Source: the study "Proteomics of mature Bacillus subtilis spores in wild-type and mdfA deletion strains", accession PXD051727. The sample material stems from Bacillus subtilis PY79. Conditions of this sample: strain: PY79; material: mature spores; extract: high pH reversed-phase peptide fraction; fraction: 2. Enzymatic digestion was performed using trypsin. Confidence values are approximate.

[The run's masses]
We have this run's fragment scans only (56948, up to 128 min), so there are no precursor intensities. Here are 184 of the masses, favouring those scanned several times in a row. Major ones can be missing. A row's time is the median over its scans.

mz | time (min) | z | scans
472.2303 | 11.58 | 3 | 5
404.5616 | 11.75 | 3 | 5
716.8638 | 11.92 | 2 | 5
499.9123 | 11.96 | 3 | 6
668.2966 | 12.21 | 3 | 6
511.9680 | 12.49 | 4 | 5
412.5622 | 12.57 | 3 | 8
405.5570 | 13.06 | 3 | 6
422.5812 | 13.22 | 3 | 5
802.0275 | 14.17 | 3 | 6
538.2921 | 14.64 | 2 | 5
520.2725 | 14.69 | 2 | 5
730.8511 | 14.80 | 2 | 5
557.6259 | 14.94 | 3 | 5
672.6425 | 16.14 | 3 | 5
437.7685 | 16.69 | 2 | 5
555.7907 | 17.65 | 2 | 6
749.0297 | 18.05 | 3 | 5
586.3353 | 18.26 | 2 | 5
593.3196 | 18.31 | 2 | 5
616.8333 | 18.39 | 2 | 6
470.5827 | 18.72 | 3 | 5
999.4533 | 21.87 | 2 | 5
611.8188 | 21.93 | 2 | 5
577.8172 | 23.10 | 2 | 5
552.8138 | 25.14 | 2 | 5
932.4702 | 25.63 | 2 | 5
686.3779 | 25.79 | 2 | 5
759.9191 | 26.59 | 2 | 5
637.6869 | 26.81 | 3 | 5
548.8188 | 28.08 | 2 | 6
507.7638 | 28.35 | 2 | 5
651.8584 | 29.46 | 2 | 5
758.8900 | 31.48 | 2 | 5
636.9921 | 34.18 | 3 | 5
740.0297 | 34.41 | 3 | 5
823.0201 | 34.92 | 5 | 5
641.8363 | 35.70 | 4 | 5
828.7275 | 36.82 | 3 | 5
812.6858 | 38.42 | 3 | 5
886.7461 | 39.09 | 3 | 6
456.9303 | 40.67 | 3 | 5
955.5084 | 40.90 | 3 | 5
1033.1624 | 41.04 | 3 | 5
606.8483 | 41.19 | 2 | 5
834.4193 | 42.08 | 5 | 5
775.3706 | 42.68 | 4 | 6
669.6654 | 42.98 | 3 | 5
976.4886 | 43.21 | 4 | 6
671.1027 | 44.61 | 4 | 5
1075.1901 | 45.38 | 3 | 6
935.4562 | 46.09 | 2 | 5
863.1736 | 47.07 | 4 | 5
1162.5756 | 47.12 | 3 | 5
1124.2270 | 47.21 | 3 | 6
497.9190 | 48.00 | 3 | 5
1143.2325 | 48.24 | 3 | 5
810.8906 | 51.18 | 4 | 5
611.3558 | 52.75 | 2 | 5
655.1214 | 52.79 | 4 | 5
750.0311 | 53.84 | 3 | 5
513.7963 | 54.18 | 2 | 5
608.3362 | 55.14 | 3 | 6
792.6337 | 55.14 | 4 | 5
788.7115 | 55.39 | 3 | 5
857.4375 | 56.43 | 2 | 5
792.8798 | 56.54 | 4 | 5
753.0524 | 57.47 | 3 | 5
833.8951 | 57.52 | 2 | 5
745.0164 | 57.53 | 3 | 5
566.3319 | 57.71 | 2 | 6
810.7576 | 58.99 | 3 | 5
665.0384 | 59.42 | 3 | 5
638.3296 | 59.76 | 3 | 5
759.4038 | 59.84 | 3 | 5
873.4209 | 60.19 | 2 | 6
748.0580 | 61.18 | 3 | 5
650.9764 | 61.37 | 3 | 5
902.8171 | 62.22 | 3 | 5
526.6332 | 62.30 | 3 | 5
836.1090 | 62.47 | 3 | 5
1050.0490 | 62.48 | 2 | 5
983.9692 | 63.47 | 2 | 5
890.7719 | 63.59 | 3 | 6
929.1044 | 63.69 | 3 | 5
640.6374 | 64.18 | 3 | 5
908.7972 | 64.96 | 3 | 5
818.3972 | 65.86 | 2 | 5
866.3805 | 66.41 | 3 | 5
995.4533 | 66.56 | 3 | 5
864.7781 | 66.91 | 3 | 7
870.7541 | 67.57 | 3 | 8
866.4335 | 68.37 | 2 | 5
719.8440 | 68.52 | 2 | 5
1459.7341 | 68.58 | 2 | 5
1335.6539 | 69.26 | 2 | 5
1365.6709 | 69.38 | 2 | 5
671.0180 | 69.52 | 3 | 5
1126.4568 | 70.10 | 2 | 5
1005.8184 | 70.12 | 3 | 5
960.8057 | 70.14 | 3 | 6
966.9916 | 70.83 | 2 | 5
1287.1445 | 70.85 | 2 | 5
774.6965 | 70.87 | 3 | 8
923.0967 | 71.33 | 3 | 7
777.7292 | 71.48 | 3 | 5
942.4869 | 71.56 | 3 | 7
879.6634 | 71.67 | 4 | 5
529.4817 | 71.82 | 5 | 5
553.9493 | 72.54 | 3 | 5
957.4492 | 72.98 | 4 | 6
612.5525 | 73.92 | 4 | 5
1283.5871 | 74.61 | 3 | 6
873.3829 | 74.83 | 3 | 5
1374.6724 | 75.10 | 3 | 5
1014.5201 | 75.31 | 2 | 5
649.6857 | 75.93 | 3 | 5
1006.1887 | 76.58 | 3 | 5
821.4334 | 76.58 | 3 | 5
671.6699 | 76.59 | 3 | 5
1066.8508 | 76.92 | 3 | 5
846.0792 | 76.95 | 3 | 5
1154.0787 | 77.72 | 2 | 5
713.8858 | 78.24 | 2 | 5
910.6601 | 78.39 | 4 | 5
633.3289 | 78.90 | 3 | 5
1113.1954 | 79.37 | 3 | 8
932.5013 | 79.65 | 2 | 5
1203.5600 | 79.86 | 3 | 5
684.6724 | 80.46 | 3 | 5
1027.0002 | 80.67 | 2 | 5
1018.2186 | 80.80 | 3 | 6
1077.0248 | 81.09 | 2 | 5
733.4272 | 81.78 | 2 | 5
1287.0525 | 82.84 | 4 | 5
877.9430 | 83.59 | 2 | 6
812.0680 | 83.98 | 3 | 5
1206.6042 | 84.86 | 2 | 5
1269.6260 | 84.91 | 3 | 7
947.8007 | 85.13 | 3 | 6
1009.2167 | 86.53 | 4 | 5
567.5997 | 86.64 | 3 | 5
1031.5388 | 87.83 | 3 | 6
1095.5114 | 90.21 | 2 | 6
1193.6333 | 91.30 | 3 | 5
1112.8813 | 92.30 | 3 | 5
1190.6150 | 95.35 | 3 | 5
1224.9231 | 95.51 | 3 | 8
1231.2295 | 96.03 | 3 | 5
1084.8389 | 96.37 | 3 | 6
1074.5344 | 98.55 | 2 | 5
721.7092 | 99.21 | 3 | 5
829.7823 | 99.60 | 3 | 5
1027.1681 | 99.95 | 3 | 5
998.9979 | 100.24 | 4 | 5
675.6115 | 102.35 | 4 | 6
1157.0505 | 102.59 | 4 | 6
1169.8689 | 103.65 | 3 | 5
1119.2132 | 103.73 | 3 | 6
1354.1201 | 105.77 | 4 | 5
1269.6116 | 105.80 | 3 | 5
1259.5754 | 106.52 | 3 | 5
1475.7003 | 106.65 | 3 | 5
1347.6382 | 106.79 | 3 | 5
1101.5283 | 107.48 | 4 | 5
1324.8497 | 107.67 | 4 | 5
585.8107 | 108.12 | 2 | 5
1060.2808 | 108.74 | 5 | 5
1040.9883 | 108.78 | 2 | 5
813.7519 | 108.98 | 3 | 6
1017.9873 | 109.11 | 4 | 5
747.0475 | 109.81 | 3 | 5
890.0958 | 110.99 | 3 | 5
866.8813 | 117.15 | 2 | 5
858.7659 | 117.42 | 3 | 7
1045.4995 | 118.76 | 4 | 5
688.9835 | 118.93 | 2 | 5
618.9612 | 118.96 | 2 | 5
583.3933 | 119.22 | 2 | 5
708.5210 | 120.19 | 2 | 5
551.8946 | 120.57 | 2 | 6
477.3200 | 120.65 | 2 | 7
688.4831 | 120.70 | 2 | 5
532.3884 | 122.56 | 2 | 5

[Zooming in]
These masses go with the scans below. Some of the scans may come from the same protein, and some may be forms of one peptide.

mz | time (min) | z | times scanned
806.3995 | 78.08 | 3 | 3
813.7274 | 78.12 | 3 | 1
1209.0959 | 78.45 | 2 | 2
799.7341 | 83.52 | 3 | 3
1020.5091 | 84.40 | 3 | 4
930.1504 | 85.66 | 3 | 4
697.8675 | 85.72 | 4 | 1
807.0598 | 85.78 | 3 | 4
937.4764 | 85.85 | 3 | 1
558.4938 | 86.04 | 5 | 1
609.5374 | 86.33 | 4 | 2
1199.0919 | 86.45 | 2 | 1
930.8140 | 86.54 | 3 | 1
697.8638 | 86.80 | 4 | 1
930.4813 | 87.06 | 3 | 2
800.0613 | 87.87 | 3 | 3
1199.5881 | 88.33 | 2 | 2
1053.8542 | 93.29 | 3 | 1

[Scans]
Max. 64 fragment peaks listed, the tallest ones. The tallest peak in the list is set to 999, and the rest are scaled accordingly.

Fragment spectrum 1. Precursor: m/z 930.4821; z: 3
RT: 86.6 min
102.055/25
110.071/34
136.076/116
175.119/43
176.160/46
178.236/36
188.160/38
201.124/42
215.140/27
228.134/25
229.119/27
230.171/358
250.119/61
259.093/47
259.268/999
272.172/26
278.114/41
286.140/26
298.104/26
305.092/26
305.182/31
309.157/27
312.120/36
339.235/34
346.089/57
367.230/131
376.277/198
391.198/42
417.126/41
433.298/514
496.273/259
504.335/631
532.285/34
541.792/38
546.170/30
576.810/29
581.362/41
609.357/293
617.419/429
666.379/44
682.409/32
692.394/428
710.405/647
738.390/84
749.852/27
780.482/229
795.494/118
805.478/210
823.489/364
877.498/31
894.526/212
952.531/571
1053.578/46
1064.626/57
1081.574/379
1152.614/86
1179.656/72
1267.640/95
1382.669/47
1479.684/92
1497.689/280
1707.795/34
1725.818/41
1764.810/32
Call: [TMT6plex]-HELTIEEADN[Deamidated]DLDGLNYLAGK[TMT6plex]
Reliability: 99%
Competing matches: none
From: Glucose-6-phosphate isomerase (pgi, P80860)
Labelled peaks: 102.055 (imm E), 110.071 (imm H), 136.076 (imm Y), 201.124 (int DL-CO), 215.140 (int LT), 228.134 (int LN), 229.119 (int DL), 230.171 (cleaved tag), 250.119 (int NY-CO), 259.093 (int EE), 278.114 (int NY), 286.140 (int LDG), 305.182 (b3++), 339.235 (a1+), 346.089 (int DN[Deamidated]D), 367.230 (b1+), 376.277 (y1+), 391.198 (int LNY), 417.126 (int ADN[Deamidated]D), 433.298 (y2+), 496.273 (b2+), 504.335 (y3+), 532.285 (b7-H2O++), 576.810 (b8++), 581.362 (a3+), 609.357 (b3+), 617.419 (y4+), 682.409 (a4+), 692.394 (b4-H2O+), 710.405 (b4+), 780.482 (y5+), 795.494 (a5+), 805.478 (b5-H2O+), 823.489 (b5+), 877.498 (y6-NH3+), 894.526 (y6+), 952.531 (b6+), 1053.578 (a7+), 1064.626 (y8+), 1081.574 (b7+), 1152.614 (b8+), 1179.656 (y9+), 1267.640 (b9+), 1382.669 (b10+), 1479.684 (b11-H2O+), 1497.689 (b11+), 1707.795 (b13-H2O+), 1725.818 (b13+), 1764.810 (b14-H2O+)

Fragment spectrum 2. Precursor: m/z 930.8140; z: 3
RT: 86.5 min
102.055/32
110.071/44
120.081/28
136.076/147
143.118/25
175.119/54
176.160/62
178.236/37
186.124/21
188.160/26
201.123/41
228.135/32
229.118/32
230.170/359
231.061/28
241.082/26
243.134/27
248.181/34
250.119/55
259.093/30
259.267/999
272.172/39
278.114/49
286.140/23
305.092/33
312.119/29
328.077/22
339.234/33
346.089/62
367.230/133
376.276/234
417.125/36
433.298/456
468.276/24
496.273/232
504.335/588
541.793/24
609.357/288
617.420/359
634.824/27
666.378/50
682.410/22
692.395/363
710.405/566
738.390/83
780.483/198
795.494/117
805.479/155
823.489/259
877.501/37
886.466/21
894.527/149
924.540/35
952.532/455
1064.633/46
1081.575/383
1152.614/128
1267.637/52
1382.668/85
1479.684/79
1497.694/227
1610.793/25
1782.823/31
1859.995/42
Call: [TMT6plex]-HELTIEEADN[Deamidated]DLDGLNYLAGK[TMT6plex] isolated at M+1
Reliability: 90%
Competing matches: none
From: Glucose-6-phosphate isomerase (pgi, P80860)
Labelled peaks: 102.055 (imm E), 110.071 (imm H), 136.076 (imm Y), 201.123 (int DL-CO), 228.135 (int LN), 229.118 (int DL), 230.170 (cleaved tag), 231.061 (int DN[Deamidated]), 241.082 (int EE-H2O), 243.134 (int EL), 250.119 (int NY-CO), 259.093 (int EE), 278.114 (int NY), 286.140 (int LDG), 339.234 (a1+), 346.089 (int DN[Deamidated]D), 367.230 (b1+), 376.276 (y1+), 417.125 (int ADN[Deamidated]D), 433.298 (y2+), 468.276 (a2+), 496.273 (b2+), 504.335 (y3+), 609.357 (b3+), 617.420 (y4+), 682.410 (a4+), 692.395 (b4-H2O+), 710.405 (b4+), 780.483 (y5+), 795.494 (a5+), 805.479 (b5-H2O+), 823.489 (b5+), 877.501 (y6-NH3+), 894.527 (y6+), 924.540 (a6+), 952.532 (b6+), 1064.633 (y8+), 1081.575 (b7+), 1152.614 (b8+), 1267.637 (b9+), 1382.668 (b10+), 1479.684 (b11-H2O+), 1497.694 (b11+), 1782.823 (b14+)

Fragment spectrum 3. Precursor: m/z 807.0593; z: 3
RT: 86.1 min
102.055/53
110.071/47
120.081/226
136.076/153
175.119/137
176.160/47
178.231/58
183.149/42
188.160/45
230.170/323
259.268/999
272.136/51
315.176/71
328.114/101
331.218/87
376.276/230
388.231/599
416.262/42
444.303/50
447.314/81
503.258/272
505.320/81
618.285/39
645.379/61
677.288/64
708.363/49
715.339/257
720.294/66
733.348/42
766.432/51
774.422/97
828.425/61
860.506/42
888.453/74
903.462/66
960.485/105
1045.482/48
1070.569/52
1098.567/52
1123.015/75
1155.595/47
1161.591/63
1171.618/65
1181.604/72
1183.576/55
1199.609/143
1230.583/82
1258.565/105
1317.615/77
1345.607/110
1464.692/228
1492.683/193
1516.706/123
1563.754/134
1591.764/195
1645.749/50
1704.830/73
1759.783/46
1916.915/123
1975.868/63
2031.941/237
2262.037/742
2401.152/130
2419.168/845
Call: [TMT6plex]-TLSNEEGFESFVIPDDVGGR, carrying a sodium ion in place of a proton (+21.982 Da) at an undetermined site
Reliability: 90%
Competing matches: none
From: Glucose-6-phosphate isomerase (pgi, P80860)
Labelled peaks: 102.055 (imm E), 120.081 (imm F), 175.119 (y1+), 230.170 (cleaved tag), 272.136 (y3-NH3+), 328.114 (int PDD), 331.218 (b1+), 388.231 (y4+), 444.303 (b2+), 503.258 (y5+), 618.285 (y6+), 645.379 (b4+), 715.339 (y7+), 774.422 (b5+), 828.425 (y8+), 903.462 (b6+), 960.485 (b7+), 1161.591 (y11+), 1317.615 (a10+), 1345.607 (b10+), 1464.692 (a11+), 1492.683 (b11+), 1516.706 (y14+), 1645.749 (y15+), 1704.830 (b13+), 1916.915 (b15+), 1975.868 (y18+), 2031.941 (b16+), 2419.168 (parent+)

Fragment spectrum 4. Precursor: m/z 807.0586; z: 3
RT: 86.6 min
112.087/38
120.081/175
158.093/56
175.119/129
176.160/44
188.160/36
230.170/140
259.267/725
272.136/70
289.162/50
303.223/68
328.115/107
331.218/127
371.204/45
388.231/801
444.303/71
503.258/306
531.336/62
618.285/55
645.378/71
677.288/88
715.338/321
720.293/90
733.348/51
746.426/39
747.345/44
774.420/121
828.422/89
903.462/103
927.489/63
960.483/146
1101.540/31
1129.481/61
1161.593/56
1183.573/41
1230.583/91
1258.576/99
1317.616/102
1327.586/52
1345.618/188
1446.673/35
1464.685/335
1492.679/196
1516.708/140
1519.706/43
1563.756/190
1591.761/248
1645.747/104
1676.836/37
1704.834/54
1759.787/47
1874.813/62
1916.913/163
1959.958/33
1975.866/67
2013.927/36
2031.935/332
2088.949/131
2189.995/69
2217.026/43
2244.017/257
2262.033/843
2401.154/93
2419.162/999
The same precursor as scan 3. The peaks in common include that scan's y5+, y6+, y7+, y8+, y11+, y14+, y15+ and y18+.
Call: [TMT6plex]-TLSNEEGFESFVIPDDVGGR + a sodium ion in place of a proton (+21.982 Da) (site open)
Reliability: 90%
Competing matches: none
From: Glucose-6-phosphate isomerase (pgi, P80860)
Labelled peaks: 112.087 (imm R-NH3), 120.081 (imm F), 158.093 (y1-NH3+), 175.119 (y1+), 230.170 (cleaved tag), 272.136 (y3-NH3+), 289.162 (y3+), 303.223 (a1+), 328.115 (int PDD), 331.218 (b1+), 371.204 (y4-NH3+), 388.231 (y4+), 444.303 (b2+), 503.258 (y5+), 531.336 (b3+), 618.285 (y6+), 645.378 (b4+), 715.338 (y7+), 746.426 (a5+), 774.420 (b5+), 828.422 (y8+), 903.462 (b6+), 927.489 (y9+), 960.483 (b7+), 1161.593 (y11+), 1230.583 (a9+), 1258.576 (b9+), 1317.616 (a10+), 1345.618 (b10+), 1464.685 (a11+), 1492.679 (b11+), 1516.708 (y14+), 1563.756 (a12+), 1591.761 (b12+), 1645.747 (y15+), 1676.836 (a13+), 1704.834 (b13+), 1916.913 (b15+), 1975.866 (y18+), 2013.927 (b16-H2O+), 2031.935 (b16+), 2088.949 (y19+), 2419.162 (parent+)

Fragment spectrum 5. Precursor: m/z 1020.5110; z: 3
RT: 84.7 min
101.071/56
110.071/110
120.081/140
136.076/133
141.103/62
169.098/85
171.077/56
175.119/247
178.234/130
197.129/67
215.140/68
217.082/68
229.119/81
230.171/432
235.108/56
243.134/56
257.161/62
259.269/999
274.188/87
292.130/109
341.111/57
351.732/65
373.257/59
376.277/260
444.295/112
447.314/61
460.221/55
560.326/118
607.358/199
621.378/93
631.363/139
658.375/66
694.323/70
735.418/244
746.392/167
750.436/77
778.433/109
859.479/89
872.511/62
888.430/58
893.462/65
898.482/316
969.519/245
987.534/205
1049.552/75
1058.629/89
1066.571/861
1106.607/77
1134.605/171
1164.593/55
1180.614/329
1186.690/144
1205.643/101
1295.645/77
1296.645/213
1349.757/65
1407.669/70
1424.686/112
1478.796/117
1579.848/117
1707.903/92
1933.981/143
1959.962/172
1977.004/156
Call: GALDASK[TMT6plex]DFATSELEDNPAYQYAVVR
Reliability: 99%
Competing matches: none
From: Glucose-6-phosphate isomerase (pgi, P80860)
Labelled peaks: 101.071 (a2+), 120.081 (imm F), 136.076 (imm Y), 141.103 (int PA-CO), 169.098 (int PA), 175.119 (y1+), 215.140 (int EL-CO), 217.082 (int SE), 229.119 (int LD), 230.171 (cleaved tag), 235.108 (int AY), 243.134 (int EL), 257.161 (y2-NH3+), 274.188 (y2+), 292.130 (int YQ), 373.257 (y3+), 444.295 (y4+), 460.221 (int PAYQ), 560.326 (int SK[TMT6plex]D), 607.358 (y5+), 631.363 (int DASK[TMT6plex]), 694.323 (int PAYQYA), 735.418 (y6+), 872.511 (b7+), 898.482 (y7+), 969.519 (y8+), 987.534 (b8+), 1049.552 (y9-NH3+), 1066.571 (y9+), 1106.607 (a9+), 1134.605 (b9+), 1180.614 (y10+), 1205.643 (b10+), 1295.645 (y11+), 1407.669 (y12-NH3+), 1424.686 (y12+)

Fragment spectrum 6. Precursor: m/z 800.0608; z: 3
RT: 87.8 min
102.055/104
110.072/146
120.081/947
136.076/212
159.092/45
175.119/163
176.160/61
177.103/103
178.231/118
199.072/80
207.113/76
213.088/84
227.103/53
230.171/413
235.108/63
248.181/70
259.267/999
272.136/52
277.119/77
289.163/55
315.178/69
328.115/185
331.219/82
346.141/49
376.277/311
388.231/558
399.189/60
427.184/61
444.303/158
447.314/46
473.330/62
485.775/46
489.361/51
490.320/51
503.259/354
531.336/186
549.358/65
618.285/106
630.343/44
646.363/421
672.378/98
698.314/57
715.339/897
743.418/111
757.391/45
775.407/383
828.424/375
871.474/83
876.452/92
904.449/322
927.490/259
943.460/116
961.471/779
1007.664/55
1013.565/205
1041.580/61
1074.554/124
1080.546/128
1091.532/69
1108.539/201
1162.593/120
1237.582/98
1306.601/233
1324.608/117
Against scan 4, this peptide measures about 20.99 Da lighter. Recurring here: that scan's y1+, y3+, y4+, y5+, y6+, y7+, y8+ and y9+. Moved by the same mass: scan 4's b9+ to 1237.582, b10+ to 1324.608.
Call: [TMT6plex]-TLSN[Deamidated]EEGFESFVIPDDVGGR
Reliability: 99%
Competing matches: none
From: Glucose-6-phosphate isomerase (pgi, P80860)
Labelled peaks: 102.055 (imm E), 120.081 (imm F), 175.119 (y1+), 207.113 (int SF-CO), 213.088 (int PD), 230.171 (cleaved tag), 235.108 (int SF), 272.136 (y3-NH3+), 277.119 (int FE), 289.163 (y3+), 328.115 (int PDD), 331.219 (b1+), 388.231 (y4+), 427.184 (int PDDV), 444.303 (b2+), 503.259 (y5+), 531.336 (b3+), 618.285 (y6+), 646.363 (b4+), 698.314 (y7-NH3+), 715.339 (y7+), 757.391 (b5-H2O+), 775.407 (b5+), 828.424 (y8+), 876.452 (a6+), 904.449 (b6+), 927.490 (y9+), 943.460 (b7-H2O+), 961.471 (b7+), 1074.554 (y10+), 1080.546 (a8+), 1108.539 (b8+), 1237.582 (b9+), 1306.601 (b10-H2O+), 1324.608 (b10+)

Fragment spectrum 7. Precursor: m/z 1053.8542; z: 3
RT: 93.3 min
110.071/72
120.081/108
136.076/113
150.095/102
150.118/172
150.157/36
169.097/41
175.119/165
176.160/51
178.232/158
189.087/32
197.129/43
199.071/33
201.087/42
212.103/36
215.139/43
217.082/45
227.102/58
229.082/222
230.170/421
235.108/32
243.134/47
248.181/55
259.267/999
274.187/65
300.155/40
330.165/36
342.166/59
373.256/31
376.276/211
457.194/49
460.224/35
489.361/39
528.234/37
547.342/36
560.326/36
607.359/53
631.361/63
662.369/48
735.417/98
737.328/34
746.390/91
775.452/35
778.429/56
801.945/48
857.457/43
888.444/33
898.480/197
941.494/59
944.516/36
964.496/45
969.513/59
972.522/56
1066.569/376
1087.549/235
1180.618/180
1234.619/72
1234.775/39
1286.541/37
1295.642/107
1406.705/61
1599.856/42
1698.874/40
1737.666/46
Compared with scan 5, this peptide measures about 100.03 Da heavier. Recurring here: scan 5's y3+, y5+, y6+, y7+, y8+, y9+, y10+ and y11+. Shifted by that mass: scan 5's b7+ to 972.522, b8+ to 1087.549, b9+ to 1234.619.
Call: [TMT6plex]-GALDASK[Succinyl]DFATSELEDNPAYQYAVVR
Reliability: 90%
Competing matches: none
From: Glucose-6-phosphate isomerase (pgi, P80860)
Labelled peaks: 120.081 (imm F), 136.076 (imm Y), 175.119 (y1+), 230.170 (cleaved tag), 274.187 (y2+), 300.155 (int ALD), 330.165 (int SEL), 373.256 (y3+), 607.359 (y5+), 735.417 (y6+), 898.480 (y7+), 969.513 (y8+), 972.522 (b7+), 1066.569 (y9+), 1087.549 (b8+), 1180.618 (y10+), 1234.619 (b9+), 1295.642 (y11+), 1406.705 (b11+)

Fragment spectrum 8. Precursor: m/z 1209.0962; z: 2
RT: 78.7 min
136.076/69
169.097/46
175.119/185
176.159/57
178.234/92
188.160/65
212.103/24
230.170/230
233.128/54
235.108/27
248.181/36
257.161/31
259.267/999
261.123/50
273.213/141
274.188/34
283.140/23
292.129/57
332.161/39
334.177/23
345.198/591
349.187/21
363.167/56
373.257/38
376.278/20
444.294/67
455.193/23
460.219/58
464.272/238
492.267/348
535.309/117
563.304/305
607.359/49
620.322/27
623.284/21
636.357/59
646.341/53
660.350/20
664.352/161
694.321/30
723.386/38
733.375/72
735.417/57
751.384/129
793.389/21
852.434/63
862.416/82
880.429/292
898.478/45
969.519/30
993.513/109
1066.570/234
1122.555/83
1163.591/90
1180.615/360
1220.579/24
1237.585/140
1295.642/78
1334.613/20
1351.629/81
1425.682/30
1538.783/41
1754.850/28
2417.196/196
Relative to scan 5, the neutral mass is about 642.33 Da lighter. Recurring here: scan 5's y4+, y5+, y6+, y7+, y8+, y9+, y10+ and y11+. Moved by the same mass: that scan's b8+ to 345.198 (b1+ here), b9+ to 492.267 (b2+ here), b10+ to 563.304 (b3+ here).
Call: [TMT6plex]-DFATSELEDNPAYQYAVVR
Reliability: 99%
Competing matches: none
From: Glucose-6-phosphate isomerase (pgi, P80860)
Labelled peaks: 136.076 (imm Y), 169.097 (int PA), 175.119 (y1+), 212.103 (int NP), 230.170 (cleaved tag), 235.108 (int AY), 257.161 (y2-NH3+), 274.188 (y2+), 283.140 (int NPA), 292.129 (int YQ), 332.161 (int PAY), 334.177 (int YAV), 345.198 (b1+), 363.167 (int AYQ), 373.257 (y3+), 444.294 (y4+), 455.193 (int YQY), 460.219 (int PAYQ), 464.272 (a2+), 492.267 (b2+), 535.309 (a3+), 563.304 (b3+), 607.359 (y5+), 623.284 (int PAYQY), 636.357 (a4+), 646.341 (b4-H2O+), 664.352 (b4+), 694.321 (int PAYQYA), 723.386 (a5+), 733.375 (b5-H2O+), 735.417 (y6+), 751.384 (b5+), 852.434 (a6+), 862.416 (b6-H2O+), 880.429 (b6+), 898.478 (y7+), 969.519 (y8+), 993.513 (b7+), 1066.570 (y9+), 1122.555 (b8+), 1163.591 (y10-NH3+), 1180.615 (y10+), 1237.585 (b9+), 1295.642 (y11+), 1351.629 (b10+), 2417.196 (parent+)

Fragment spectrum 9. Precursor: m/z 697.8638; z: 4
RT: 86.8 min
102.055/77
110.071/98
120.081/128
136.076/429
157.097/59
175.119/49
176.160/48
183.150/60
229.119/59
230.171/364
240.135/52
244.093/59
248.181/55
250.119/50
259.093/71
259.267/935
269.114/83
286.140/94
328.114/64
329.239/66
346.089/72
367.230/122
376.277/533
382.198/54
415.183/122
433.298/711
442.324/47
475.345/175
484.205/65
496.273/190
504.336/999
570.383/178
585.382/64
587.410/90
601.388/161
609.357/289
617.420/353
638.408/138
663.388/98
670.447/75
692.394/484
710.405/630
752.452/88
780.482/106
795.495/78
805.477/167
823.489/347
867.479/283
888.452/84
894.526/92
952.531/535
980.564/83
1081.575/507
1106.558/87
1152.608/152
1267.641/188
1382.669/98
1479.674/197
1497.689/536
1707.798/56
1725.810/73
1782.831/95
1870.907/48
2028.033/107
Relative to scan 1, this peptide measures about 1.00 Da lighter. The peaks in common include scan 1's b8+, b9+, y1+, y2+, y3+, y4+, y5+ and y6+.
Call: [TMT6plex]-HELTIEEADNDLDGLNYLAGK[TMT6plex]
Reliability: 99%
Competing matches: none
From: Glucose-6-phosphate isomerase (pgi, P80860)
Labelled peaks: 102.055 (imm E), 110.071 (imm H), 136.076 (imm Y), 229.119 (int DL), 230.171 (cleaved tag), 259.093 (int EE), 286.140 (int LDG), 367.230 (b1+), 376.277 (y1+), 433.298 (y2+), 496.273 (b2+), 504.336 (y3+), 609.357 (b3+), 617.420 (y4+), 692.394 (b4-H2O+), 710.405 (b4+), 780.482 (y5+), 795.495 (a5+), 805.477 (b5-H2O+), 823.489 (b5+), 894.526 (y6+), 952.531 (b6+), 1081.575 (b7+), 1152.608 (b8+), 1267.641 (b9+), 1479.674 (b11-NH3+), 1707.798 (b13-NH3+)

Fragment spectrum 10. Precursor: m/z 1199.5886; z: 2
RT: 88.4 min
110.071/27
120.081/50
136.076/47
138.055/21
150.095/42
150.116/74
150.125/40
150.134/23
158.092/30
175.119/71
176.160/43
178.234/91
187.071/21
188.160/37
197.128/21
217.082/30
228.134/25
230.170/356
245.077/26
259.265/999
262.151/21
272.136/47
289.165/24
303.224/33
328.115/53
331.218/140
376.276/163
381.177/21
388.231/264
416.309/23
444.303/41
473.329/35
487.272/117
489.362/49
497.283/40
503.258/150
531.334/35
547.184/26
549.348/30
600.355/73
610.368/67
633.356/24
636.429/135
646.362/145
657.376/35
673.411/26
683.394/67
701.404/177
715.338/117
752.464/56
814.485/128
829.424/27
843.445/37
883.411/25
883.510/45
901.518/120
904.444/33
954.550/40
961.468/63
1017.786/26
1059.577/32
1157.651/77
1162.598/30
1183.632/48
The same neutral mass as scan 6, in a different charge state. Shared peaks include that scan's b4+, b6+, b7+, y1+, y3+, y4+, y5+ and y7+.
Call: [TMT6plex]-TLSN[Deamidated]EEGFESFVIPDDVGGR
Reliability: 99%
Competing matches: none
From: Glucose-6-phosphate isomerase (pgi, P80860)
Labelled peaks: 120.081 (imm F), 158.092 (y1-NH3+), 175.119 (y1+), 230.170 (cleaved tag), 272.136 (y3-NH3+), 289.165 (y3+), 303.224 (a1+), 328.115 (int PDD), 331.218 (b1+), 388.231 (y4+), 416.309 (a2+), 444.303 (b2+), 503.258 (y5+), 531.334 (b3+), 646.362 (b4+), 715.338 (y7+), 904.444 (b6+), 961.468 (b7+)

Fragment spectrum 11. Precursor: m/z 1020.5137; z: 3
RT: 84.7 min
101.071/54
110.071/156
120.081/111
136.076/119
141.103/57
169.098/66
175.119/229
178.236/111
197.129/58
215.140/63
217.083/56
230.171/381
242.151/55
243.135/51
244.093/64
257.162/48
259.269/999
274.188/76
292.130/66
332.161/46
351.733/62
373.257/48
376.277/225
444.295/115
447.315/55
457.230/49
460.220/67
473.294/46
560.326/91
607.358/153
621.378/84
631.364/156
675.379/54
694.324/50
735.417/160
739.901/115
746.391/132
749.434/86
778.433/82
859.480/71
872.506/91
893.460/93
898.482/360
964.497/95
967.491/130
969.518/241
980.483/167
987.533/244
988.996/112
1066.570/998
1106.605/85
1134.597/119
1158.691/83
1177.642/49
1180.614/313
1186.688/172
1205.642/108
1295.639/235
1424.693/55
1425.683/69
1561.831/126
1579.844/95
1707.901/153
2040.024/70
The same precursor as scan 5 and at about the same time. Shared peaks include that scan's y5+, y6+, y7+, y8+, y9+, y10+, y11+ and y12+.
Call: GALDASK[TMT6plex]DFATSELEDNPAYQYAVVR
Reliability: 99%
Competing matches: none
From: Glucose-6-phosphate isomerase (pgi, P80860)
Labelled peaks: 101.071 (a2+), 120.081 (imm F), 136.076 (imm Y), 141.103 (int PA-CO), 169.098 (int PA), 175.119 (y1+), 215.140 (int EL-CO), 217.083 (int SE), 230.171 (cleaved tag), 242.151 (b3+), 243.135 (int EL), 257.162 (y2-NH3+), 274.188 (y2+), 292.130 (int YQ), 332.161 (int PAY), 373.257 (y3+), 444.295 (y4+), 460.220 (int PAYQ), 473.294 (int K[TMT6plex]D), 560.326 (int SK[TMT6plex]D), 607.358 (y5+), 631.364 (int DASK[TMT6plex]), 694.324 (int PAYQYA), 735.417 (y6+), 872.506 (b7+), 898.482 (y7+), 969.518 (y8+), 987.533 (b8+), 1066.570 (y9+), 1106.605 (a9+), 1134.597 (b9+), 1177.642 (a10+), 1180.614 (y10+), 1205.642 (b10+), 1295.639 (y11+), 1424.693 (y12+)

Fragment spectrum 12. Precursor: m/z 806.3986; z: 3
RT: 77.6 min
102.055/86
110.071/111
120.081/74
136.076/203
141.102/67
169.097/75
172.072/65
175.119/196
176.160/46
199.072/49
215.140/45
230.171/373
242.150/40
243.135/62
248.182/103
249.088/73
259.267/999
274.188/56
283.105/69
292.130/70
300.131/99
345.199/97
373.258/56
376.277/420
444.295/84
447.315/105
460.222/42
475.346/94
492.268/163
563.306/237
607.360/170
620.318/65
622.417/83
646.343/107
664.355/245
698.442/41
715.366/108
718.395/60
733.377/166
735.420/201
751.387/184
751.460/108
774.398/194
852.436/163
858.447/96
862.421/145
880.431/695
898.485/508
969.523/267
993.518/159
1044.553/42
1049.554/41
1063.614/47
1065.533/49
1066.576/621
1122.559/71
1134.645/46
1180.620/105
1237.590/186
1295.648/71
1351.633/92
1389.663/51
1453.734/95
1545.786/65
The same neutral mass as scan 8, at another charge. The peaks in common include that scan's y4+, y5+, y6+, y7+, y8+, y9+, y10+ and y11+.
Call: [TMT6plex]-DFATSELEDNPAYQYAVVR
Reliability: 99%
Competing matches: none
From: Glucose-6-phosphate isomerase (pgi, P80860)
Labelled peaks: 102.055 (imm E), 120.081 (imm F), 136.076 (imm Y), 141.102 (int PA-CO), 169.097 (int PA), 175.119 (y1+), 215.140 (int EL-CO), 230.171 (cleaved tag), 243.135 (int EL), 274.188 (y2+), 292.130 (int YQ), 345.199 (b1+), 373.258 (y3+), 444.295 (y4+), 460.222 (int PAYQ), 492.268 (b2+), 563.306 (b3+), 607.360 (y5+), 646.343 (b4-H2O+), 664.355 (b4+), 718.395 (y6-NH3+), 733.377 (b5-H2O+), 735.420 (y6+), 751.387 (b5+), 852.436 (a6+), 862.421 (b6-H2O+), 880.431 (b6+), 898.485 (y7+), 969.523 (y8+), 993.518 (b7+), 1049.554 (y9-NH3+), 1066.576 (y9+), 1122.559 (b8+), 1180.620 (y10+), 1237.590 (b9+), 1295.648 (y11+), 1351.633 (b10+)

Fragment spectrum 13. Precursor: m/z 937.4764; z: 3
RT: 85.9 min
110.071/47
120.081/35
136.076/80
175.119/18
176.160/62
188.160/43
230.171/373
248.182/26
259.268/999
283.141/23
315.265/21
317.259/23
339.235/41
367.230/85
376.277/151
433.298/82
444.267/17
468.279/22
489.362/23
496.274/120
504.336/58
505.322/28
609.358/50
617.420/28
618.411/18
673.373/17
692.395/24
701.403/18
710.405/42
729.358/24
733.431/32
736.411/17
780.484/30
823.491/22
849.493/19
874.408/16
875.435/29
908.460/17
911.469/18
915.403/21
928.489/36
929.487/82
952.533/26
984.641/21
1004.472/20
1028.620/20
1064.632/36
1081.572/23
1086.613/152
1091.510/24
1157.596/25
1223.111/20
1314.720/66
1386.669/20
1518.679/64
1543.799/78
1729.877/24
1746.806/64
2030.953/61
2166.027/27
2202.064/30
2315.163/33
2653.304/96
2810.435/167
Compared with scan 9, this peptide measures about 21.98 Da heavier. The peaks in common include scan 9's b5+, b6+, b7+, y1+, y2+, y3+, y4+ and y5+.
Call: [TMT6plex]-HELTIEEADNDLDGLNYLAGK[TMT6plex] + a sodium ion in place of a proton (+21.982 Da) (site open)
Reliability: 90%
Competing matches: none
From: Glucose-6-phosphate isomerase (pgi, P80860)
Labelled peaks: 110.071 (imm H), 136.076 (imm Y), 230.171 (cleaved tag), 339.235 (a1+), 367.230 (b1+), 376.277 (y1+), 433.298 (y2+), 468.279 (a2+), 496.274 (b2+), 504.336 (y3+), 609.358 (b3+), 617.420 (y4+), 692.395 (b4-H2O+), 710.405 (b4+), 780.484 (y5+), 823.491 (b5+), 952.533 (b6+), 1064.632 (y8+), 1081.572 (b7+), 1314.720 (y10+), 1543.799 (y12+), 1729.877 (y14+), 1746.806 (b13+), 2030.953 (b16+), 2202.064 (y18+), 2315.163 (y19+), 2810.435 (parent+)

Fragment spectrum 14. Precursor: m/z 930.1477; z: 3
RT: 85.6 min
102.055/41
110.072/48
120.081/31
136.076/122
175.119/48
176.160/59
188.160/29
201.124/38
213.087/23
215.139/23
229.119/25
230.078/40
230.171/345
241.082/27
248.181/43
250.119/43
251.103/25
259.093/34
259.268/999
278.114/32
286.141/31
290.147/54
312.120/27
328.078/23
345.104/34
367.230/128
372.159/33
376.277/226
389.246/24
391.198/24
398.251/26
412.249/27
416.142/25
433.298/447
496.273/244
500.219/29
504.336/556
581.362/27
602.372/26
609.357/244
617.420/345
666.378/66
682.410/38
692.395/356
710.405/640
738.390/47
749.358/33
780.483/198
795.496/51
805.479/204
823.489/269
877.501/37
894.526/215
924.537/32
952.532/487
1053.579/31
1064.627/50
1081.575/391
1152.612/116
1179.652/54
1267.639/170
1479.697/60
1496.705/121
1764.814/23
The same neutral mass as scan 9, at another charge. Shared peaks include that scan's b8+, b9+, y1+, y2+, y3+, y4+, y5+ and y6+.
Call: [TMT6plex]-HELTIEEADNDLDGLNYLAGK[TMT6plex]
Reliability: 99%
Competing matches: none
From: Glucose-6-phosphate isomerase (pgi, P80860)
Labelled peaks: 102.055 (imm E), 110.072 (imm H), 136.076 (imm Y), 201.124 (int DL-CO), 215.139 (int LT), 229.119 (int DL), 230.078 (int DN), 230.171 (cleaved tag), 241.082 (int EE-H2O), 250.119 (int NY-CO), 259.093 (int EE), 278.114 (int NY), 286.141 (int LDG), 345.104 (int DND), 367.230 (b1+), 376.277 (y1+), 391.198 (int LNY), 412.249 (b5++), 416.142 (int ADND), 433.298 (y2+), 496.273 (b2+), 504.336 (y3+), 581.362 (a3+), 609.357 (b3+), 617.420 (y4+), 682.410 (a4+), 692.395 (b4-H2O+), 710.405 (b4+), 780.483 (y5+), 795.496 (a5+), 805.479 (b5-H2O+), 823.489 (b5+), 877.501 (y6-NH3+), 894.526 (y6+), 924.537 (a6+), 952.532 (b6+), 1053.579 (a7+), 1064.627 (y8+), 1081.575 (b7+), 1152.612 (b8+), 1179.652 (y9+), 1267.639 (b9+), 1496.705 (b11+), 1764.814 (b14-NH3+)

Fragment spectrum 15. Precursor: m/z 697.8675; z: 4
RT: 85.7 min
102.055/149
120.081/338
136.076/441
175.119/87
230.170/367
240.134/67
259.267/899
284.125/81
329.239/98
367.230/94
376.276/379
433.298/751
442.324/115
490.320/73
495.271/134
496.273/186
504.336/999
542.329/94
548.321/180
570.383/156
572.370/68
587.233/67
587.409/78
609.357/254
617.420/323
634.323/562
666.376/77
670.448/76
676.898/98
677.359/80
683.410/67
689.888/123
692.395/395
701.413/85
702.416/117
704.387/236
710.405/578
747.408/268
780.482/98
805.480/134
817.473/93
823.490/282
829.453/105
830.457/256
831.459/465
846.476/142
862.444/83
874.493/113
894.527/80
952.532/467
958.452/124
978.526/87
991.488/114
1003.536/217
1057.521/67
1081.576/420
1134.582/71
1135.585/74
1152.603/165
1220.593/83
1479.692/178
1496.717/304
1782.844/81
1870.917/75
Same precursor as scan 9. Shared peaks include that scan's b7+, b8+, y1+, y2+, y3+, y4+, y5+ and y6+.
Call: [TMT6plex]-HELTIEEADNDLDGLNYLAGK[TMT6plex]
Reliability: 99%
Competing matches: none
From: Glucose-6-phosphate isomerase (pgi, P80860)
Labelled peaks: 102.055 (imm E), 136.076 (imm Y), 230.170 (cleaved tag), 367.230 (b1+), 376.276 (y1+), 433.298 (y2+), 496.273 (b2+), 504.336 (y3+), 609.357 (b3+), 617.420 (y4+), 634.323 (b9++), 692.395 (b4-H2O+), 704.387 (y11++), 710.405 (b4+), 780.482 (y5+), 805.480 (b5-H2O+), 823.490 (b5+), 894.527 (y6+), 952.532 (b6+), 1081.576 (b7+), 1152.603 (b8+), 1479.692 (b11-NH3+), 1496.717 (b11+)

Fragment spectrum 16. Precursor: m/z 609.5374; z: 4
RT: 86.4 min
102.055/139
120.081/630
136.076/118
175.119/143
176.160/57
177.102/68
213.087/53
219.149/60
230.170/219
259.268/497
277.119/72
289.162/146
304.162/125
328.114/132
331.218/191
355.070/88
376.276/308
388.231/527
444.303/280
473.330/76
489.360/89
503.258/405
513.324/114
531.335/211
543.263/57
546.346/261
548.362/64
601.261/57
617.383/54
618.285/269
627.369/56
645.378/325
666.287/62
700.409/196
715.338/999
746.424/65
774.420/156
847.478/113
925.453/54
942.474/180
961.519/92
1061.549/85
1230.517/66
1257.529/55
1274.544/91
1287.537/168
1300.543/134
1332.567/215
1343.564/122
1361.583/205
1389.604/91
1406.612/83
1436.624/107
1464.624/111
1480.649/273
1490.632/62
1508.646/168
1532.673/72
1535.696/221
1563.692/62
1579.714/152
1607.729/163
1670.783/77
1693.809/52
Compared with scan 3, the neutral mass is about 15.96 Da heavier. Recurring here: scan 3's b2+, b4+, b5+, y1+, y4+, y5+, y6+ and y7+. Shifted by that mass: scan 3's b10+ to 1361.583, b11+ to 1508.646, y14+ to 1532.673.
Call: [TMT6plex]-TLSNEEGFESFVIPDDVGGR + a calcium ion in place of two protons (+37.947 Da) (site open)
Reliability: 90%
Competing matches: none
From: Glucose-6-phosphate isomerase (pgi, P80860)
Labelled peaks: 102.055 (imm E), 120.081 (imm F), 175.119 (y1+), 213.087 (int PD), 230.170 (cleaved tag), 289.162 (y3+), 328.114 (int PDD), 331.218 (b1+), 388.231 (y4+), 444.303 (b2+), 503.258 (y5+), 513.324 (b3-H2O+), 531.335 (b3+), 601.261 (y6-NH3+), 617.383 (a4+), 618.285 (y6+), 627.369 (b4-H2O+), 645.378 (b4+), 715.338 (y7+), 746.424 (a5+), 774.420 (b5+), 942.474 (b7-H2O+), 1257.529 (b9-NH3+), 1274.544 (b9+), 1343.564 (b10-H2O+), 1361.583 (b10+), 1480.649 (a11+), 1490.632 (b11-H2O+), 1508.646 (b11+), 1532.673 (y14+)

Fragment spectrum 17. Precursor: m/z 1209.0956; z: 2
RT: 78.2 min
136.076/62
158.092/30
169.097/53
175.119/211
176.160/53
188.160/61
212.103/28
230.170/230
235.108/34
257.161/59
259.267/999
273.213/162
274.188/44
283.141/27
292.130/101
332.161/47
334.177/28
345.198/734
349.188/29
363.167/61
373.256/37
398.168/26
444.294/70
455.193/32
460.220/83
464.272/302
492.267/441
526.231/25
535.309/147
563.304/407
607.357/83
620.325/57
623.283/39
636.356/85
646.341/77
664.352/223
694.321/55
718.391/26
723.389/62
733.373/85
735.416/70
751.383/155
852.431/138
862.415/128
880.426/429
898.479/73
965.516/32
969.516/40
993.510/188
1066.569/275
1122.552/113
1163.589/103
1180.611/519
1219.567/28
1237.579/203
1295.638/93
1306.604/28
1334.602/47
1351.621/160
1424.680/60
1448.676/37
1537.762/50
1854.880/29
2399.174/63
Same precursor as scan 8. Shared peaks include scan 8's y4+, y5+, y6+, y7+, y8+, y9+, y10+ and y11+.
Call: [TMT6plex]-DFATSELEDNPAYQYAVVR
Reliability: 99%
Competing matches: none
From: Glucose-6-phosphate isomerase (pgi, P80860)
Labelled peaks: 136.076 (imm Y), 158.092 (y1-NH3+), 169.097 (int PA), 175.119 (y1+), 212.103 (int NP), 230.170 (cleaved tag), 235.108 (int AY), 257.161 (y2-NH3+), 274.188 (y2+), 283.141 (int NPA), 292.130 (int YQ), 332.161 (int PAY), 334.177 (int YAV), 345.198 (b1+), 363.167 (int AYQ), 373.256 (y3+), 398.168 (int DNPA), 444.294 (y4+), 455.193 (int YQY), 460.220 (int PAYQ), 464.272 (a2+), 492.267 (b2+), 526.231 (int AYQY), 535.309 (a3+), 563.304 (b3+), 607.357 (y5+), 623.283 (int PAYQY), 636.356 (a4+), 646.341 (b4-H2O+), 664.352 (b4+), 694.321 (int PAYQYA), 718.391 (y6-NH3+), 723.389 (a5+), 733.373 (b5-H2O+), 735.416 (y6+), 751.383 (b5+), 852.431 (a6+), 862.415 (b6-H2O+), 880.426 (b6+), 898.479 (y7+), 965.516 (a7+), 969.516 (y8+), 993.510 (b7+), 1066.569 (y9+), 1122.552 (b8+), 1163.589 (y10-NH3+), 1180.611 (y10+), 1219.567 (b9-H2O+), 1237.579 (b9+), 1295.638 (y11+), 1334.602 (b10-NH3+), 1351.621 (b10+), 1424.680 (y12+), 1448.676 (b11+), 1537.762 (y13+), 1854.880 (y16+)

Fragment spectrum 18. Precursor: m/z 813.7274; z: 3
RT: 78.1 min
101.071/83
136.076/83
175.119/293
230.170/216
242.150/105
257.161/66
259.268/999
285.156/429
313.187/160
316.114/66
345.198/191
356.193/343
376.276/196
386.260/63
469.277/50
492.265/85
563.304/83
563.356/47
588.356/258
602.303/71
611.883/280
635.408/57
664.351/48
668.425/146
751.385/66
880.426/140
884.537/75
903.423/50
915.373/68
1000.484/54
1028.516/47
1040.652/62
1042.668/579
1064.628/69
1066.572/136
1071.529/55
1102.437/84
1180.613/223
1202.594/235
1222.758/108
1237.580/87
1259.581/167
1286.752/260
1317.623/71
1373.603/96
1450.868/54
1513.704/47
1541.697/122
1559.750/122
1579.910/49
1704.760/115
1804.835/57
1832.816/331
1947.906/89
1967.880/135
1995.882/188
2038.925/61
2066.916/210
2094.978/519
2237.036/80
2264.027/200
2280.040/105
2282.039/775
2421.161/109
Call: unidentified

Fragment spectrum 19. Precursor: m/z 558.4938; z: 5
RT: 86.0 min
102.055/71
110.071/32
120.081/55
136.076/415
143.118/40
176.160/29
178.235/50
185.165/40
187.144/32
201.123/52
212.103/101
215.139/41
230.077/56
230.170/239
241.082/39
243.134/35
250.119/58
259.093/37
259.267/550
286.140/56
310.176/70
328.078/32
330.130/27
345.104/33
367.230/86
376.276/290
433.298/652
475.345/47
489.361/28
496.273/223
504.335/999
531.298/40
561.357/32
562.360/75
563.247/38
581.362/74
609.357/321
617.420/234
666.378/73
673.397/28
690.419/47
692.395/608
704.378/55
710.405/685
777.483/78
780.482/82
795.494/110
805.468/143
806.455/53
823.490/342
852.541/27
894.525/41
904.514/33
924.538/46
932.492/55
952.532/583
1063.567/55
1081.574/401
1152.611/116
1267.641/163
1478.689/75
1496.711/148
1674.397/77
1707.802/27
The same neutral mass as scan 9, at another charge. Recurring here: scan 9's b8+, b9+, y1+, y2+, y3+, y4+, y5+ and y6+.
Call: [TMT6plex]-HELTIEEADNDLDGLNYLAGK[TMT6plex]
Reliability: 99%
Competing matches: none
From: Glucose-6-phosphate isomerase (pgi, P80860)
Labelled peaks: 102.055 (imm E), 110.071 (imm H), 136.076 (imm Y), 187.144 (int LT-CO), 215.139 (int LT), 230.077 (int DN), 230.170 (cleaved tag), 241.082 (int EE-H2O), 243.134 (int EL), 259.093 (int EE), 286.140 (int LDG), 330.130 (int EEA), 345.104 (int DND), 367.230 (b1+), 376.276 (y1+), 433.298 (y2+), 496.273 (b2+), 504.335 (y3+), 581.362 (a3+), 609.357 (b3+), 617.420 (y4+), 692.395 (b4-H2O+), 710.405 (b4+), 780.482 (y5+), 795.494 (a5+), 823.490 (b5+), 894.525 (y6+), 924.538 (a6+), 952.532 (b6+), 1063.567 (b7-H2O+), 1081.574 (b7+), 1152.611 (b8+), 1267.641 (b9+), 1478.689 (b11-H2O+), 1496.711 (b11+), 1707.802 (b13-NH3+)

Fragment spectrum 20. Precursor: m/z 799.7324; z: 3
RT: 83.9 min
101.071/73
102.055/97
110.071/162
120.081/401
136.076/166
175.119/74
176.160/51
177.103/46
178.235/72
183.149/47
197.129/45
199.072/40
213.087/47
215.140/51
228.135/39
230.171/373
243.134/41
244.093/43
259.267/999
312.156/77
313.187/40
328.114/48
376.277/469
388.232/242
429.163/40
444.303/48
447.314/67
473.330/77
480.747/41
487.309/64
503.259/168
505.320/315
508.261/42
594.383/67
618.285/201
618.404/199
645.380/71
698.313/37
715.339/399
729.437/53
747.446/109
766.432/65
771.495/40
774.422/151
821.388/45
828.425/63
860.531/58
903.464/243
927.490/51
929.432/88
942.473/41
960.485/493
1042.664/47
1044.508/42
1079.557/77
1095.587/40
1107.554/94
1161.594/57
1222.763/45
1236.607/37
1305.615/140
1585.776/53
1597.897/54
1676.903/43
Against scan 6, this peptide measures about 0.99 Da lighter. The peaks in common include that scan's b2+, y1+, y4+, y5+, y6+, y7+, y8+ and y9+. Shifted by that mass: that scan's b4+ to 645.380, b5+ to 774.422, b6+ to 903.464, b7+ to 960.485, b8+ to 1107.554.
Call: [TMT6plex]-TLSNEEGFESFVIPDDVGGR
Reliability: 99%
Competing matches: none
From: Glucose-6-phosphate isomerase (pgi, P80860)
Labelled peaks: 102.055 (imm E), 120.081 (imm F), 175.119 (y1+), 230.171 (cleaved tag), 328.114 (int PDD), 388.232 (y4+), 444.303 (b2+), 503.259 (y5+), 618.285 (y6+), 645.380 (b4+), 698.313 (y7-NH3+), 715.339 (y7+), 774.422 (b5+), 828.425 (y8+), 903.464 (b6+), 927.490 (y9+), 942.473 (b7-H2O+), 960.485 (b7+), 1079.557 (a8+), 1107.554 (b8+), 1161.594 (y11+), 1236.607 (b9+), 1305.615 (b10-H2O+)

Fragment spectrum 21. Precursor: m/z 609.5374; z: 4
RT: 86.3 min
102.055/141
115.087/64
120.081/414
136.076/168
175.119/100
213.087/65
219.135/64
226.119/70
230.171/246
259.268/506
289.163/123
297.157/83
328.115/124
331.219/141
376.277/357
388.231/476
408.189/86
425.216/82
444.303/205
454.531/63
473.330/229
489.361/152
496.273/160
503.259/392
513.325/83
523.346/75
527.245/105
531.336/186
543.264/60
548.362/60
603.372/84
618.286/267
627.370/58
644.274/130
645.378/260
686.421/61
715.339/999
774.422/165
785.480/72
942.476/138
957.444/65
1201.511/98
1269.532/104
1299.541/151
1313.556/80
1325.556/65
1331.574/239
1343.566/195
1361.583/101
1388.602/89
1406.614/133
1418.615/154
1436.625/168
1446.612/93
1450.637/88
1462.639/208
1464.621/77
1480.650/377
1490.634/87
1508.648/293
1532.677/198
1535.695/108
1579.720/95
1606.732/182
The same precursor as scan 16 and at about the same time. The peaks in common include scan 16's b11+, y1+, y3+, y4+, y5+, y6+, y7+ and y14+.
Call: [TMT6plex]-TLSNEEGFESFVIPDDVGGR and a calcium ion in place of two protons (+37.947 Da), position not fixed by the fragments
Reliability: 90%
Competing matches: none
From: Glucose-6-phosphate isomerase (pgi, P80860)
Labelled peaks: 102.055 (imm E), 120.081 (imm F), 175.119 (y1+), 213.087 (int PD), 230.171 (cleaved tag), 289.163 (y3+), 328.115 (int PDD), 331.219 (b1+), 388.231 (y4+), 444.303 (b2+), 503.259 (y5+), 513.325 (b3-H2O+), 531.336 (b3+), 618.286 (y6+), 627.370 (b4-H2O+), 645.378 (b4+), 715.339 (y7+), 774.422 (b5+), 942.476 (b7-H2O+), 1343.566 (b10-H2O+), 1361.583 (b10+), 1480.650 (a11+), 1490.634 (b11-H2O+), 1508.648 (b11+), 1532.677 (y14+)

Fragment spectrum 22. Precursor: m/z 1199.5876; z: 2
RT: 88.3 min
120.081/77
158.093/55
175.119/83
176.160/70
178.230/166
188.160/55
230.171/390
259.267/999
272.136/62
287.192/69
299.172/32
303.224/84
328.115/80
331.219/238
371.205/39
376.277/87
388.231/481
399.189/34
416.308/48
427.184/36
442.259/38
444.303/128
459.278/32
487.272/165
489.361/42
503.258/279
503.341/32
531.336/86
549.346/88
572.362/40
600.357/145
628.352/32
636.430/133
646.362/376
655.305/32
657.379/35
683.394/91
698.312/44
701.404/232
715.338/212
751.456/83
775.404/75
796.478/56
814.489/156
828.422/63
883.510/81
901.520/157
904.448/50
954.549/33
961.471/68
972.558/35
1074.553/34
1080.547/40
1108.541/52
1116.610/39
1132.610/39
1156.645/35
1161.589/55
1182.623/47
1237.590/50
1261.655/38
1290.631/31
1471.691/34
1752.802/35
The same neutral mass as scan 6, in a different charge state and at about the same time. Shared peaks include scan 6's b8+, b9+, y1+, y4+, y5+, y7+, y8+ and y10+.
Call: [TMT6plex]-TLSN[Deamidated]EEGFESFVIPDDVGGR
Reliability: 99%
Competing matches: none
From: Glucose-6-phosphate isomerase (pgi, P80860)
Labelled peaks: 120.081 (imm F), 158.093 (y1-NH3+), 175.119 (y1+), 230.171 (cleaved tag), 272.136 (y3-NH3+), 303.224 (a1+), 328.115 (int PDD), 331.219 (b1+), 371.205 (y4-NH3+), 388.231 (y4+), 416.308 (a2+), 427.184 (int PDDV), 444.303 (b2+), 503.258 (y5+), 503.341 (a3+), 531.336 (b3+), 628.352 (b4-H2O+), 646.362 (b4+), 698.312 (y7-NH3+), 715.338 (y7+), 775.404 (b5+), 828.422 (y8+), 904.448 (b6+), 961.471 (b7+), 1074.553 (y10+), 1080.547 (a8+), 1108.541 (b8+), 1161.589 (y11+), 1237.590 (b9+), 1290.631 (y12+), 1471.691 (b11+), 1752.802 (y16+)

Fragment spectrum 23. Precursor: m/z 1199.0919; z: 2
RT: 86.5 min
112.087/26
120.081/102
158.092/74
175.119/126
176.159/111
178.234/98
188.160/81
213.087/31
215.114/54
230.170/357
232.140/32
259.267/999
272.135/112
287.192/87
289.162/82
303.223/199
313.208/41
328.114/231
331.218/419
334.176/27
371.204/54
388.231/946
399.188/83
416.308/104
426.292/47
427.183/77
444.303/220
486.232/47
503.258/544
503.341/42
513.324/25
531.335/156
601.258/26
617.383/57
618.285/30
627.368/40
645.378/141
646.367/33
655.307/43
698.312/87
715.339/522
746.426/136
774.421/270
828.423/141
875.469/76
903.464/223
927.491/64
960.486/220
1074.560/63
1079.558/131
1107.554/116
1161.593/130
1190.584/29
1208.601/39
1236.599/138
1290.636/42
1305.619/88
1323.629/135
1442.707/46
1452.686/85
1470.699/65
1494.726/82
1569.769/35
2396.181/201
The same neutral mass as scan 20, at another charge, but 3 min later. Recurring here: scan 20's y1+, y4+, y5+, y6+, y7+, y8+, y9+ and y11+.
Call: [TMT6plex]-TLSNEEGFESFVIPDDVGGR
Reliability: 99%
Competing matches: none
From: Glucose-6-phosphate isomerase (pgi, P80860)
Labelled peaks: 112.087 (imm R-NH3), 120.081 (imm F), 158.092 (y1-NH3+), 175.119 (y1+), 213.087 (int PD), 215.114 (y2-NH3+), 230.170 (cleaved tag), 232.140 (y2+), 272.135 (y3-NH3+), 289.162 (y3+), 303.223 (a1+), 328.114 (int PDD), 331.218 (b1+), 334.176 (int SFV), 371.204 (y4-NH3+), 388.231 (y4+), 416.308 (a2+), 426.292 (b2-H2O+), 427.183 (int PDDV), 444.303 (b2+), 486.232 (y5-NH3+), 503.258 (y5+), 503.341 (a3+), 513.324 (b3-H2O+), 531.335 (b3+), 601.258 (y6-NH3+), 617.383 (a4+), 618.285 (y6+), 627.368 (b4-H2O+), 645.378 (b4+), 698.312 (y7-NH3+), 715.339 (y7+), 746.426 (a5+), 774.421 (b5+), 828.423 (y8+), 875.469 (a6+), 903.464 (b6+), 927.491 (y9+), 960.486 (b7+), 1074.560 (y10+), 1079.558 (a8+), 1107.554 (b8+), 1161.593 (y11+), 1190.584 (parent-NH3++), 1208.601 (a9+), 1236.599 (b9+), 1290.636 (y12+), 1305.619 (b10-H2O+), 1323.629 (b10+), 1442.707 (a11+), 1452.686 (b11-H2O+), 1470.699 (b11+), 1494.726 (y14+), 1569.769 (b12+)

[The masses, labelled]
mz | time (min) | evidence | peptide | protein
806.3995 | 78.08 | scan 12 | [TMT6plex]-DFATSELEDNPAYQYAVVR | pgi
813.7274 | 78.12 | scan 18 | unassigned | -
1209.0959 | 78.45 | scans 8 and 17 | [TMT6plex]-DFATSELEDNPAYQYAVVR | pgi
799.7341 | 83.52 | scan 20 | [TMT6plex]-TLSNEEGFESFVIPDDVGGR | pgi
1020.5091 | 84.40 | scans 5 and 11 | GALDASK[TMT6plex]DFATSELEDNPAYQYAVVR | pgi
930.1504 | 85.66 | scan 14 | [TMT6plex]-HELTIEEADNDLDGLNYLAGK[TMT6plex] | pgi
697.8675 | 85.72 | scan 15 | [TMT6plex]-HELTIEEADNDLDGLNYLAGK[TMT6plex] | pgi
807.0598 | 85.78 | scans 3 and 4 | [TMT6plex]-TLSNEEGFESFVIPDDVGGR and a sodium ion in place of a proton (+21.982 Da), position not fixed by the fragments | pgi
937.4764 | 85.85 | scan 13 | [TMT6plex]-HELTIEEADNDLDGLNYLAGK[TMT6plex] and a sodium ion in place of a proton (+21.982 Da), position not fixed by the fragments | pgi
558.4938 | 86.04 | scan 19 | [TMT6plex]-HELTIEEADNDLDGLNYLAGK[TMT6plex] | pgi
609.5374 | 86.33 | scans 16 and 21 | [TMT6plex]-TLSNEEGFESFVIPDDVGGR and a calcium ion in place of two protons (+37.947 Da), position not fixed by the fragments | pgi
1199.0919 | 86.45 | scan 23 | [TMT6plex]-TLSNEEGFESFVIPDDVGGR | pgi
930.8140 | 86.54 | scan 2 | [TMT6plex]-HELTIEEADN[Deamidated]DLDGLNYLAGK[TMT6plex] isolated at M+1 | pgi
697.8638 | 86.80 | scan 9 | [TMT6plex]-HELTIEEADNDLDGLNYLAGK[TMT6plex] | pgi
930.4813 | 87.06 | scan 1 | [TMT6plex]-HELTIEEADN[Deamidated]DLDGLNYLAGK[TMT6plex] | pgi
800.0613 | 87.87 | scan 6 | [TMT6plex]-TLSN[Deamidated]EEGFESFVIPDDVGGR | pgi
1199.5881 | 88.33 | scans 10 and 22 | [TMT6plex]-TLSN[Deamidated]EEGFESFVIPDDVGGR | pgi
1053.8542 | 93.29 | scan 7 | [TMT6plex]-GALDASK[Succinyl]DFATSELEDNPAYQYAVVR | pgi

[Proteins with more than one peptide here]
- Scans 1, 2, 3, 4, 5, 6, 7, 8, 9, 10, 11, 12, 13, 14, 15, 16, 17, 19, 20, 21, 22 and 23: 4 peptides of Glucose-6-phosphate isomerase (pgi, P80860). These scans cover residues 188-207, 232-257 and 336-356 of its 450 residues.